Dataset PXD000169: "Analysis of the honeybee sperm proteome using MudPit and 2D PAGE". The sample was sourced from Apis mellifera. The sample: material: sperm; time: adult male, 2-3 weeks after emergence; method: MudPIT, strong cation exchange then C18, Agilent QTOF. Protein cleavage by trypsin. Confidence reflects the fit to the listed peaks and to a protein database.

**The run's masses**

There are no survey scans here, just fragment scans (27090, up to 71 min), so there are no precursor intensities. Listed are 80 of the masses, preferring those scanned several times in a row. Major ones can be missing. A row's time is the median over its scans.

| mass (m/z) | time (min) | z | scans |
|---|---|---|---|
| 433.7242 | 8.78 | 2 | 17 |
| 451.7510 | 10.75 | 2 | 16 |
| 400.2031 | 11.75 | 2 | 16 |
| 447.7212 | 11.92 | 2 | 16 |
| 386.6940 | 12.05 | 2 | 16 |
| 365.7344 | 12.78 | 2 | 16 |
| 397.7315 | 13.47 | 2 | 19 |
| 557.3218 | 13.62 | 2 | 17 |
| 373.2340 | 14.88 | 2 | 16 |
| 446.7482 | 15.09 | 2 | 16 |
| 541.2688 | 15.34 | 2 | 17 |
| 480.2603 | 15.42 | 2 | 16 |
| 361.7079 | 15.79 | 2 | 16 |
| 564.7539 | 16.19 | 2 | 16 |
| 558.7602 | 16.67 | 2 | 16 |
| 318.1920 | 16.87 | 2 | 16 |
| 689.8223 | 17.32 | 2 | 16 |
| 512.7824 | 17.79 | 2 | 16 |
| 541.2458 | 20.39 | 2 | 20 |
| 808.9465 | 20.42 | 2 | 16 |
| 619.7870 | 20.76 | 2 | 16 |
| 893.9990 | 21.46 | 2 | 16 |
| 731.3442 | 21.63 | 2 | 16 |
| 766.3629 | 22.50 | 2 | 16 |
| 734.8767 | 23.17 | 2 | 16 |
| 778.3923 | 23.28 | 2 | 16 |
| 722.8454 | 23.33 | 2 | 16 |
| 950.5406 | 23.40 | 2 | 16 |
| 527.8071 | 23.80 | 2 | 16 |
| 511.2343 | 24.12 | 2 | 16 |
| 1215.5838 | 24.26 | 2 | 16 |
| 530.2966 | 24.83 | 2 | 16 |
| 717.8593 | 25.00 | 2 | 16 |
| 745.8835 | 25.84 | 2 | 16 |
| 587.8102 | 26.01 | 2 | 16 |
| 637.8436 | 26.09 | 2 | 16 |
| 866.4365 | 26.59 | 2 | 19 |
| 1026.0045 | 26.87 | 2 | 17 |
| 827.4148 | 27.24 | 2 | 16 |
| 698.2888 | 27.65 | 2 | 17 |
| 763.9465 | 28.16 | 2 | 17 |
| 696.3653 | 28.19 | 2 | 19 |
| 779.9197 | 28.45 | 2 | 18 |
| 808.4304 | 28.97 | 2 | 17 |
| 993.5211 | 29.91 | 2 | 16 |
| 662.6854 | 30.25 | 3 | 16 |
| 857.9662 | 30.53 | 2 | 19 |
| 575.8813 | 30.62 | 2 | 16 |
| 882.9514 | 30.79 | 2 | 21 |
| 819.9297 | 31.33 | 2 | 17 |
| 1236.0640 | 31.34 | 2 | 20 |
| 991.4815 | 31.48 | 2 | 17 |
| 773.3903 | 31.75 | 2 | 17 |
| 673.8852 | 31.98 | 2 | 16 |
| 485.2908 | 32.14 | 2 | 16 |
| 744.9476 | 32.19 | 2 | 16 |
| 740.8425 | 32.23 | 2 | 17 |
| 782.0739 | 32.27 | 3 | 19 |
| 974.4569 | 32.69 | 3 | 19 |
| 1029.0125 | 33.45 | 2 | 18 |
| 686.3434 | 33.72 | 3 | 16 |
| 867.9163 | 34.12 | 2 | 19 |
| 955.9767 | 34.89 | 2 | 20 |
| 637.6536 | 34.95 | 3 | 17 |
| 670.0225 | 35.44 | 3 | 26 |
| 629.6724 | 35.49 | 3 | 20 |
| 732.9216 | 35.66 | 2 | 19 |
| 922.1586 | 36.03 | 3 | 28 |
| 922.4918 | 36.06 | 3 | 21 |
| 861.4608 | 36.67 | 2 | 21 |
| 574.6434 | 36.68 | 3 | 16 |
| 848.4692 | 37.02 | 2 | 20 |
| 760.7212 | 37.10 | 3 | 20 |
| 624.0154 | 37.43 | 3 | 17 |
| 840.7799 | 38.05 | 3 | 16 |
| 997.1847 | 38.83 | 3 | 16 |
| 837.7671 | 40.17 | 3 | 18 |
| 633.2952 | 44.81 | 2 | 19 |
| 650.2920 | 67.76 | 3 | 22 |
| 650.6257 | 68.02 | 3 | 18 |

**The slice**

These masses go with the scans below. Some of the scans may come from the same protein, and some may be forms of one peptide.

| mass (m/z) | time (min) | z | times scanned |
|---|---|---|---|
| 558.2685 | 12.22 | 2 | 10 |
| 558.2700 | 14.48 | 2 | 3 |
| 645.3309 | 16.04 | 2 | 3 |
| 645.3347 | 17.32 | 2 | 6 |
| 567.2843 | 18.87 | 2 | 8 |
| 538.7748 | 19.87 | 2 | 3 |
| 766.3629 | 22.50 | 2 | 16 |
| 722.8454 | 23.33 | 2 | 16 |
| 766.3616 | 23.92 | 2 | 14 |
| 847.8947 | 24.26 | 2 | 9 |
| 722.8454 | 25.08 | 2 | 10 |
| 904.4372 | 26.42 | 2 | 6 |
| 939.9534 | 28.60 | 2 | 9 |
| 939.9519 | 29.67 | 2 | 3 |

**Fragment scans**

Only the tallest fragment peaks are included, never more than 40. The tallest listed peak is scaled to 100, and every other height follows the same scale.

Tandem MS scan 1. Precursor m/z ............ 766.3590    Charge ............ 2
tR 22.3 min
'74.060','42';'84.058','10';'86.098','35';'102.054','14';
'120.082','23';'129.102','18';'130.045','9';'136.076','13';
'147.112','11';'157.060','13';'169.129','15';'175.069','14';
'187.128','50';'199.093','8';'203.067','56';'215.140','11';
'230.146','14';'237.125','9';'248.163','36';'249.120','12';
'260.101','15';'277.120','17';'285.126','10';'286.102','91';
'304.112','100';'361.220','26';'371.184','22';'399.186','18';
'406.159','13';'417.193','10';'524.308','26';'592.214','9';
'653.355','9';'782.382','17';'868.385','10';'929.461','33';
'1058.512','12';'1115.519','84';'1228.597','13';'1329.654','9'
Top hit: SDTLGEFEEYITK
Estimated probability: 0.99
Lower-ranked matches: none found
From: Ornithine aminotransferase, mitochondrial (410582, A0A7M7IW91)
Peak annotations:
304.112 b3
286.102 b3-H2O
1115.519 y9
203.067 b2
74.060 imm. T
248.163 y2
86.098 imm. L/I
929.461 y7
524.308 y4
120.082 imm. F
129.102 y1-H2O
399.186 b4-H2O
782.382 y6
277.120 internal EF
175.069 a2
102.054 imm. E
230.146 y2-H2O
406.159 internal EFE
1228.597 y10
136.076 imm. Y
1058.512 y8
249.120 internal EF-CO
147.112 y1
215.140 internal TL
417.193 b4
1329.654 y11
653.355 y5

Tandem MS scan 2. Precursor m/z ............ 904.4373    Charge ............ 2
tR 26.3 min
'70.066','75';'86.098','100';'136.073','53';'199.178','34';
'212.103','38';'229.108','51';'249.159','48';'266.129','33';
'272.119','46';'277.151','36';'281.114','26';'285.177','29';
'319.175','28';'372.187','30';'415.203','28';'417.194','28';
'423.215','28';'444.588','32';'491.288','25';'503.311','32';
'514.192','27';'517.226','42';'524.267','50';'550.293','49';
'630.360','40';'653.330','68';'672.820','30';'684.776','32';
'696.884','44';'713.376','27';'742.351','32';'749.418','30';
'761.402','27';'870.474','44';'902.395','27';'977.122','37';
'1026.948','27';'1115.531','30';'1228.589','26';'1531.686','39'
Top hit: LYSDTLGEFEEYITK
Estimated probability: 0.85
Lower-ranked matches: another sequence or form, probability 0.15
From: Ornithine aminotransferase, mitochondrial (410582, A0A7M7IW91)
Peak annotations:
86.098 imm. L/I
653.330 y5
136.073 imm. Y
249.159 a2
1531.686 y13
277.151 b2
1115.531 y9
417.194 internal SDTL
1228.589 y10

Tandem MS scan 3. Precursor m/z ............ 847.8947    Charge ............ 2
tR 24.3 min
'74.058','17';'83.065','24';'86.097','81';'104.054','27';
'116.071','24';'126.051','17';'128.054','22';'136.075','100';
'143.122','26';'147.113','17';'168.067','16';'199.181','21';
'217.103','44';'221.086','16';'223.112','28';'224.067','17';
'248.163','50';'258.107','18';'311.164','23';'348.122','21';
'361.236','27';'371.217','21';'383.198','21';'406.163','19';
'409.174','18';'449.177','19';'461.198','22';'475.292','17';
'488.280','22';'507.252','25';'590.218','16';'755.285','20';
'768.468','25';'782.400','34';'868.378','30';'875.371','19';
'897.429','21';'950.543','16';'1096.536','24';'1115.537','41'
Compared with scan 1, the neutral mass is about 163.07 Da heavier. Shared peaks include that scan's y1, y2, y6 and y9.
Top hit: YSDTLGEFEEYITK
Estimated probability: 0.90
Lower-ranked matches: none found
From: Ornithine aminotransferase, mitochondrial (410582, A0A7M7IW91)
Peak annotations:
136.075 imm. Y
86.097 imm. L/I
248.163 y2
1115.537 y9
782.400 y6
223.112 a2
507.252 internal EYIT
348.122 b3-H2O
406.163 internal EFE
449.177 b4-H2O
74.058 imm. T
147.113 y1

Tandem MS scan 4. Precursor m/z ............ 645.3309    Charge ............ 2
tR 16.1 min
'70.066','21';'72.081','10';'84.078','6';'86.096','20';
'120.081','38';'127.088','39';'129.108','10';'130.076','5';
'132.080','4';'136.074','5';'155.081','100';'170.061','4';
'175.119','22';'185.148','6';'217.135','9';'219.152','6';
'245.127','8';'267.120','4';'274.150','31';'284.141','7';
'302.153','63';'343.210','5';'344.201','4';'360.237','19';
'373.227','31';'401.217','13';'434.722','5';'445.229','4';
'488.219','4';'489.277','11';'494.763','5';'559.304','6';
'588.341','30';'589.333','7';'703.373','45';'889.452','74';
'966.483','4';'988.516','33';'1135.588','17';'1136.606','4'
Top hit: GPFVWDVEGKR
Estimated probability: 0.99
Lower-ranked matches: none found
From: Ornithine aminotransferase, mitochondrial (410582, A0A7M7IW91)
Peak annotations:
155.081 b2
889.452 y7
302.153 b3
703.373 y6
127.088 a2
120.081 imm. F
988.516 y8
373.227 a4
274.150 a3
588.341 y5
175.119 y1
70.066 imm. P
360.237 y3
1135.588 y9
401.217 b4
489.277 y4
72.081 imm. V
217.135 internal PF-CO
245.127 internal PF
284.141 b3-H2O
84.078 imm. K-NH3
494.763 y8++
343.210 y3-NH3
1136.606 y9 isotope
344.201 internal PFV
445.229 y7++

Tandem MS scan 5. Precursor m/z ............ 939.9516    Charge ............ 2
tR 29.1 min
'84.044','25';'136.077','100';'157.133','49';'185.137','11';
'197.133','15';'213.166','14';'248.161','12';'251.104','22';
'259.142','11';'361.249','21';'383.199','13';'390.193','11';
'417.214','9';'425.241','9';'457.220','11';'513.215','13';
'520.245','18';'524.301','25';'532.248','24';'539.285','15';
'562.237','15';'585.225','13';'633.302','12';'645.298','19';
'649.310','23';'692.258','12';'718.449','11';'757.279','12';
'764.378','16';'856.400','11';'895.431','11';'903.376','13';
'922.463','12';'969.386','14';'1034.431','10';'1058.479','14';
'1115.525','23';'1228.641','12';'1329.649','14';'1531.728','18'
Relative to scan 1, the neutral mass is about 347.19 Da heavier. The peaks in common include that scan's y2, y4, y9 and y11. Moved by the same mass: scan 1's b4 to 764.378 (b7 here).
Top hit: ALYSDTLGEFEEYITK
Estimated probability: 0.99
Lower-ranked matches: none found
From: Ornithine aminotransferase, mitochondrial (410582, A0A7M7IW91)
Peak annotations:
136.077 imm. Y
157.133 a2
84.044 imm. E-H2O
524.301 y4
532.248 b5-H2O
1115.525 y9
251.104 internal YS
361.249 y3
1531.728 y13
764.378 b7
1329.649 y11
1058.479 y8
633.302 b6-H2O
1228.641 y10
248.161 y2
895.431 y15-H2O++
417.214 b4-H2O

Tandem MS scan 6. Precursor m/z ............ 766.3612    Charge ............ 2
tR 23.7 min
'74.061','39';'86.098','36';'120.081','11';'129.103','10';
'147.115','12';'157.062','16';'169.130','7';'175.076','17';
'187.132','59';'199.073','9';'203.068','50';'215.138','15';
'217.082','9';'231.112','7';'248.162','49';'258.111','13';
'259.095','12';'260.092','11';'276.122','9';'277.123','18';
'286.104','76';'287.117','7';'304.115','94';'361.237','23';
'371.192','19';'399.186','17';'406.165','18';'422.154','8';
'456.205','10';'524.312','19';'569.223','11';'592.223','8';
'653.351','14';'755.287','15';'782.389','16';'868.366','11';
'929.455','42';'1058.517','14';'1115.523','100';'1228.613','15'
Same precursor as scan 1. The peaks in common include scan 1's y2, y4, y5, y6, y7, y8, y9 and y10.
Top hit: SDTLGEFEEYITK
Estimated probability: 0.99
Lower-ranked matches: none found
From: Ornithine aminotransferase, mitochondrial (410582, A0A7M7IW91)
Peak annotations:
1115.523 y9
304.115 b3
286.104 b3-H2O
203.068 b2
248.162 y2
929.455 y7
74.061 imm. T
86.098 imm. L/I
361.237 y3
524.312 y4
277.123 internal EF
406.165 internal EFE
399.186 b4-H2O
175.076 a2
782.389 y6
1228.613 y10
215.138 internal TL
1058.517 y8
653.351 y5
259.095 internal EE
147.115 y1
569.223 internal FEEY
120.081 imm. F
456.205 b5-H2O
129.103 y1-H2O
199.073 internal DT-H2O
217.082 internal DT
276.122 a3
422.154 internal EEY

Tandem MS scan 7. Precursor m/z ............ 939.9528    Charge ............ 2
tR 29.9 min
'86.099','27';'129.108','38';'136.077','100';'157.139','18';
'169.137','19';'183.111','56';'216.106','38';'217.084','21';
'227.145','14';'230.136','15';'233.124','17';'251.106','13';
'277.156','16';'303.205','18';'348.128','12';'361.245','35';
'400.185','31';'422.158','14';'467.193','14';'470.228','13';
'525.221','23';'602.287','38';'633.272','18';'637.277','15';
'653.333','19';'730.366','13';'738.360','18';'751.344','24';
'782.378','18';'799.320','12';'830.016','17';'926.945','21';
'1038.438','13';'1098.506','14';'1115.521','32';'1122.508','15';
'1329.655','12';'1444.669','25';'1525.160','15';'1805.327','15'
Same precursor as scan 5. Recurring here: that scan's y3, y9 and y11.
Top hit: ALYSDTLGEFEEYITK
Estimated probability: 0.90
Lower-ranked matches: none found
From: Ornithine aminotransferase, mitochondrial (410582, A0A7M7IW91)
Peak annotations:
136.077 imm. Y
361.245 y3
1115.521 y9
1444.669 y12
653.333 y5
157.139 a2
782.378 y6
633.272 b6-H2O
422.158 internal EEY
1098.506 y9-NH3
1329.655 y11

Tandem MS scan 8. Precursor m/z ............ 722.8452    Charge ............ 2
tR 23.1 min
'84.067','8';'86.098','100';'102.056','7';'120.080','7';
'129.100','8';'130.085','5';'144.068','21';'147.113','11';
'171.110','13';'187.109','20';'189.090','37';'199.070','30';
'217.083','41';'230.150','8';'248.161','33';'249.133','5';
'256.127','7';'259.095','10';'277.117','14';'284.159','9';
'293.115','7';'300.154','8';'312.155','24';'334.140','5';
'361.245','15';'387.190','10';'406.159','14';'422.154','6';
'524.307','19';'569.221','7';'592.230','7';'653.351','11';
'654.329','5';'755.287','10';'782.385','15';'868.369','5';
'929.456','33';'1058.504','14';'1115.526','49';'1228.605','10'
Compared with scan 1, the neutral mass is about 87.03 Da lighter. Shared peaks include scan 1's y2, y4, y5, y6, y7, y8, y9 and y10. Moved by the same mass: scan 1's b3 to 217.083 (b2 here).
Top hit: DTLGEFEEYITK
Estimated probability: 0.99
Lower-ranked matches: none found
From: Ornithine aminotransferase, mitochondrial (410582, A0A7M7IW91)
Peak annotations:
86.098 imm. L/I
1115.526 y9
217.083 b2
189.090 a2
929.456 y7
248.161 y2
199.070 b2-H2O
312.155 b3-H2O
524.307 y4
782.385 y6
361.245 y3
277.117 internal EF
1058.504 y8
406.159 internal EFE
171.110 internal LG
653.351 y5
147.113 y1
1228.605 y10
387.190 b4
259.095 internal EE
230.150 y2-H2O
129.100 y1-H2O
300.154 internal LGE
120.080 imm. F
102.056 imm. E
569.221 internal FEEY
293.115 internal EY
422.154 internal EEY
334.140 internal GEF
130.085 y1-NH3

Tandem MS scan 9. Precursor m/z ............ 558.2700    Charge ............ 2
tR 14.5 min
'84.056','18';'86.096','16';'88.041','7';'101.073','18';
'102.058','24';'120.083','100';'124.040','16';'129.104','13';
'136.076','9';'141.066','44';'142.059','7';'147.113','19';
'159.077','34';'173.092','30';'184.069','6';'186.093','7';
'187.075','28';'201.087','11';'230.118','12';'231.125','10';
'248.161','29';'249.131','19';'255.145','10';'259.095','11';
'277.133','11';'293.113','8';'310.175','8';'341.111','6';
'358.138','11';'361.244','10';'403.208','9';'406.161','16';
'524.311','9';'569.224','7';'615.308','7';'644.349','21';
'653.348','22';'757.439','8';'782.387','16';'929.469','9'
Against scan 8, the neutral mass is about 329.15 Da lighter. Shared peaks include scan 8's y1, y2, y3, y4, y5, y6 and y7.
Top hit: GEFEEYITK
Estimated probability: 0.90
Lower-ranked matches: none found
From: Ornithine aminotransferase, mitochondrial (410582, A0A7M7IW91)
Peak annotations:
120.083 imm. F
159.077 a2
248.161 y2
187.075 b2
102.058 imm. E
653.348 y5
147.113 y1
782.387 y6
86.096 imm. L/I
406.161 internal EFE
129.104 y1-H2O
259.095 internal EE
361.244 y3
929.469 y7
136.076 imm. Y
524.311 y4
293.113 internal EY
569.224 internal FEEY

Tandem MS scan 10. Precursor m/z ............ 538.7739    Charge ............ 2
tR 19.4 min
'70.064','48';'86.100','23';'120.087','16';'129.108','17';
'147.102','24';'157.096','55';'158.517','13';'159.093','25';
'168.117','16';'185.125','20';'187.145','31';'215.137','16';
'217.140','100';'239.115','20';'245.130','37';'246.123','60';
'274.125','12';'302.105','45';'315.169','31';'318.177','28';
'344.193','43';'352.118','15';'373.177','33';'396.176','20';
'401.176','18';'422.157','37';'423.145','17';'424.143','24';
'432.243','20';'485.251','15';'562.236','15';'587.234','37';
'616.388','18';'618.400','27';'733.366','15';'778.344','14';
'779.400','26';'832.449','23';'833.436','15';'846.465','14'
Top hit: PFVWDVEGK
Estimated probability: 0.65
Lower-ranked matches: another sequence or form, probability 0.35
From: Ornithine aminotransferase, mitochondrial (410582, A0A7M7IW91), if the peptide is right
Peak annotations:
217.140 a2
70.064 imm. P
344.193 b3
245.130 b2
315.169 y3-H2O
159.093 imm. W
832.449 y7
432.243 y4
733.366 y6

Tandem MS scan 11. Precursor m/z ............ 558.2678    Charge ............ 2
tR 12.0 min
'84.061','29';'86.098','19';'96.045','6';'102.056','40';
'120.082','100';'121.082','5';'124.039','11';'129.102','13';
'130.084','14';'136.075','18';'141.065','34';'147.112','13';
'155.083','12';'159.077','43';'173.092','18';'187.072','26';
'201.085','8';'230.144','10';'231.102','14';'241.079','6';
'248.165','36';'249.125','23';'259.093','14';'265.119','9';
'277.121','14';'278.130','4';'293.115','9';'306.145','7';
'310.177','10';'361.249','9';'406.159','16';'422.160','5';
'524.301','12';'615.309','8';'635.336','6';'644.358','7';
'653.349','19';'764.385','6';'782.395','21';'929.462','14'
Same precursor as scan 9, but 2 min earlier. Recurring here: that scan's b2, y1, y2, y3, y4, y5, y6 and y7.
Top hit: GEFEEYITK
Estimated probability: 0.99
Lower-ranked matches: none found
From: Ornithine aminotransferase, mitochondrial (410582, A0A7M7IW91)
Peak annotations:
120.082 imm. F
159.077 a2
102.056 imm. E
248.165 y2
187.072 b2
249.125 internal EF-CO
782.395 y6
653.349 y5
86.098 imm. L/I
136.075 imm. Y
406.159 internal EFE
929.462 y7
231.102 internal EE-CO
259.093 internal EE
277.121 internal EF
130.084 y1-NH3
147.112 y1
129.102 y1-H2O
524.301 y4
230.144 y2-H2O
361.249 y3
293.115 internal EY
265.119 internal EY-CO
306.145 a3
635.336 y5-H2O
241.079 internal EE-H2O
764.385 y6-H2O
422.160 internal EEY

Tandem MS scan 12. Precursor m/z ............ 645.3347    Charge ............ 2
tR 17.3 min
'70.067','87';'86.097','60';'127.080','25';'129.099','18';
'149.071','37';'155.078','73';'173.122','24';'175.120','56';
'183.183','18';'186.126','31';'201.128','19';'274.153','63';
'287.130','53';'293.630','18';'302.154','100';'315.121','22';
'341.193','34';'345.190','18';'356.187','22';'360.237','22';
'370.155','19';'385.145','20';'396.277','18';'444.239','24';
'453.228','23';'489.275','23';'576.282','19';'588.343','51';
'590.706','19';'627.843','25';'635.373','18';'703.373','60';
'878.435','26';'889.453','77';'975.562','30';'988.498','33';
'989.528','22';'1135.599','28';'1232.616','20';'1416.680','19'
The same precursor as scan 4. Shared peaks include that scan's y1, y3, y4, y5, y6, y7, y8 and y9.
Top hit: GPFVWDVEGKR
Estimated probability: 0.99
Lower-ranked matches: none found
From: Ornithine aminotransferase, mitochondrial (410582, A0A7M7IW91)
Peak annotations:
302.154 b3
70.067 imm. P
889.453 y7
155.078 b2
274.153 a3
703.373 y6
175.120 y1
588.343 y5
988.498 y8
186.126 internal GK
1135.599 y9
489.275 y4
360.237 y3
1232.616 y10

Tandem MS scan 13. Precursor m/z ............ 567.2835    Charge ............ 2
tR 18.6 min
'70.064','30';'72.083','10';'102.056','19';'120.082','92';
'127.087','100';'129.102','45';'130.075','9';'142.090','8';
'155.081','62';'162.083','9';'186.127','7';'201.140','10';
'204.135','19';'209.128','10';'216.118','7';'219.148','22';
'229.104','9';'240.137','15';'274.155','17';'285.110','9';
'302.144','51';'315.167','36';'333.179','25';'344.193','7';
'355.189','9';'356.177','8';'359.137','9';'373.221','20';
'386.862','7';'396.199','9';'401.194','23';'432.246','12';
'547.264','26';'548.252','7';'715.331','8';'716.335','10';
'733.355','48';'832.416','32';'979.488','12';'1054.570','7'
Compared with scan 4, this peptide measures about 156.09 Da lighter. The peaks in common include that scan's b2. Shifted by that mass: that scan's y4 to 333.179 (y3 here), y5 to 432.246 (y4 here), y7 to 733.355 (y6 here), y8 to 832.416 (y7 here), y9 to 979.488 (y8 here).
Top hit: GPFVWDVEGK
Estimated probability: 0.99
Lower-ranked matches: none found
From: Ornithine aminotransferase, mitochondrial (410582, A0A7M7IW91)
Peak annotations:
127.087 a2
120.082 imm. F
155.081 b2
302.144 b3
733.355 y6
129.102 y1-H2O
315.167 y3-H2O
832.416 y7
70.064 imm. P
547.264 y5
333.179 y3
102.056 imm. E
204.135 y2
274.155 a3
432.246 y4
979.488 y8
716.335 y6-NH3
72.083 imm. V
715.331 y6-H2O
186.127 y2-H2O
548.252 internal FVWD
344.193 internal PFV

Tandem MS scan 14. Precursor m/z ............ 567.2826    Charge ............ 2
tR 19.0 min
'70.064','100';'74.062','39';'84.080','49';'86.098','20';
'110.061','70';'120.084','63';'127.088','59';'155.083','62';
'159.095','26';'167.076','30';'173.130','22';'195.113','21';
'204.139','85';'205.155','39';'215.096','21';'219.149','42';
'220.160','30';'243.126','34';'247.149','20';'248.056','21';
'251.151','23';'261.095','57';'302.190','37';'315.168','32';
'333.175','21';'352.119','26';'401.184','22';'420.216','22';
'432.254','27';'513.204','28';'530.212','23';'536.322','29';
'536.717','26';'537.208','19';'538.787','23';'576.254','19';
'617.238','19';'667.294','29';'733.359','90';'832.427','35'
Same precursor as scan 13 and at about the same time. Recurring here: that scan's b2, y2, y3, y4, y6 and y7.
Top hit: GPFVWDVEGK
Estimated probability: 0.99
Lower-ranked matches: none found
From: Ornithine aminotransferase, mitochondrial (410582, A0A7M7IW91)
Peak annotations:
70.064 imm. P
733.359 y6
204.139 y2
120.084 imm. F
155.083 b2
127.088 a2
84.080 imm. K-NH3
219.149 internal FV-CO
832.427 y7
315.168 y3-H2O
432.254 y4
159.095 imm. W
538.787 y9++
401.184 internal VWD
333.175 y3
247.149 internal FV

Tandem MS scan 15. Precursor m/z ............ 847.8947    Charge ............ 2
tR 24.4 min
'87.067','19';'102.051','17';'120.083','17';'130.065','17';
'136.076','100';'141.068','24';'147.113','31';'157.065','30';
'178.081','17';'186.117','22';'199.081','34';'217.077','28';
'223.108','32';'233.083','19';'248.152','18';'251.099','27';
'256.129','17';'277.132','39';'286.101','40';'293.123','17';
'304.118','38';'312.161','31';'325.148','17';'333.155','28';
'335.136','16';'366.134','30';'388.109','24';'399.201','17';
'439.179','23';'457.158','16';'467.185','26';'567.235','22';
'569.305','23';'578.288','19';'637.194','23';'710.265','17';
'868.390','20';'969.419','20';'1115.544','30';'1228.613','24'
Relative to scan 6, the neutral mass is about 163.07 Da heavier. Shared peaks include that scan's y1, y9 and y10. Moved by the same mass: scan 6's b2 to 366.134 (b3 here), b3 to 467.185 (b4 here).
Top hit: YSDTLGEFEEYITK
Estimated probability: 0.85
Lower-ranked matches: another sequence or form, probability 0.15
From: Ornithine aminotransferase, mitochondrial (410582, A0A7M7IW91)
Peak annotations:
136.076 imm. Y
286.101 internal SDT-H2O
304.118 internal SDT
223.108 a2
147.113 y1
366.134 b3
1115.544 y9
251.099 b2
467.185 b4
1228.613 y10
439.179 a4
233.083 b2-H2O
248.152 y2
120.083 imm. F

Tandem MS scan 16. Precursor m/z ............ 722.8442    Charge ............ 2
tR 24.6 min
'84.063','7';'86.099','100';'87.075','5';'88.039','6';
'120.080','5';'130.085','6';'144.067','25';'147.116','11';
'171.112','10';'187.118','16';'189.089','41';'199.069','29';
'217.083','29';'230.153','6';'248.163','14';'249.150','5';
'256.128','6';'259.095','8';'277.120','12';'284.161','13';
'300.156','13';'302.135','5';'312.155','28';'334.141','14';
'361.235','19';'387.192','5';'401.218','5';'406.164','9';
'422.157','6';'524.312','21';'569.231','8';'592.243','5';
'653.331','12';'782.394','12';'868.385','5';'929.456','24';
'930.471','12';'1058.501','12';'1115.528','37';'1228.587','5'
Same precursor as scan 8, but 2 min later. Recurring here: that scan's y2, y3, y4, y6, y7, y8, y9 and y10.
Top hit: DTLGEFEEYITK
Estimated probability: 0.99
Lower-ranked matches: none found
From: Ornithine aminotransferase, mitochondrial (410582, A0A7M7IW91)
Peak annotations:
86.099 imm. L/I
189.089 a2
1115.528 y9
199.069 b2-H2O
217.083 b2
312.155 b3-H2O
929.456 y7
524.312 y4
361.235 y3
248.163 y2
334.141 internal GEF
300.156 internal LGE
930.471 y7 isotope
782.394 y6
277.120 internal EF
653.331 y5
1058.501 y8
147.116 y1
171.112 internal LG
406.164 internal EFE
259.095 internal EE
569.231 internal FEEY
88.039 a1
230.153 y2-H2O
422.157 internal EEY
130.085 y1-NH3
387.192 b4
1228.587 y10
120.080 imm. F

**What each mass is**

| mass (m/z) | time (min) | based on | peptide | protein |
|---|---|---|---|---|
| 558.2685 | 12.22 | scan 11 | GEFEEYITK | Ornithine aminotransferase, mitochondrial (A0A7M7IW91) |
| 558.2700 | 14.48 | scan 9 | GEFEEYITK | Ornithine aminotransferase, mitochondrial (A0A7M7IW91) |
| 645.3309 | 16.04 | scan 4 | GPFVWDVEGKR | Ornithine aminotransferase, mitochondrial (A0A7M7IW91) |
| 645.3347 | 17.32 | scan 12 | GPFVWDVEGKR | Ornithine aminotransferase, mitochondrial (A0A7M7IW91) |
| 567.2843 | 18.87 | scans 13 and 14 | GPFVWDVEGK | Ornithine aminotransferase, mitochondrial (A0A7M7IW91) |
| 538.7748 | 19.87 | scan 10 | PFVWDVEGK (uncertain) | Ornithine aminotransferase, mitochondrial (A0A7M7IW91), if the peptide is right |
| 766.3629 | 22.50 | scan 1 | SDTLGEFEEYITK | Ornithine aminotransferase, mitochondrial (A0A7M7IW91) |
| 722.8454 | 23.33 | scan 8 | DTLGEFEEYITK | Ornithine aminotransferase, mitochondrial (A0A7M7IW91) |
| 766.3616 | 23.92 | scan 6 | SDTLGEFEEYITK | Ornithine aminotransferase, mitochondrial (A0A7M7IW91) |
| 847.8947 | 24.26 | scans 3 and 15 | YSDTLGEFEEYITK | Ornithine aminotransferase, mitochondrial (A0A7M7IW91) |
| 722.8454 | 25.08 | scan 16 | DTLGEFEEYITK | Ornithine aminotransferase, mitochondrial (A0A7M7IW91) |
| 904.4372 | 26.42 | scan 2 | LYSDTLGEFEEYITK | Ornithine aminotransferase, mitochondrial (A0A7M7IW91) |
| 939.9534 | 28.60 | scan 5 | ALYSDTLGEFEEYITK | Ornithine aminotransferase, mitochondrial (A0A7M7IW91) |
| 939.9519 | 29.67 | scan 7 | ALYSDTLGEFEEYITK | Ornithine aminotransferase, mitochondrial (A0A7M7IW91) |

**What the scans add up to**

- Scans 1, 2, 3, 4, 5, 6, 7, 8, 9, 11, 12, 13, 14, 15 and 16: 8 peptides of Ornithine aminotransferase, mitochondrial (410582, A0A7M7IW91). These scans cover residues 56-66 and 103-118 of its 490 residues. Scan 10 may belong here too.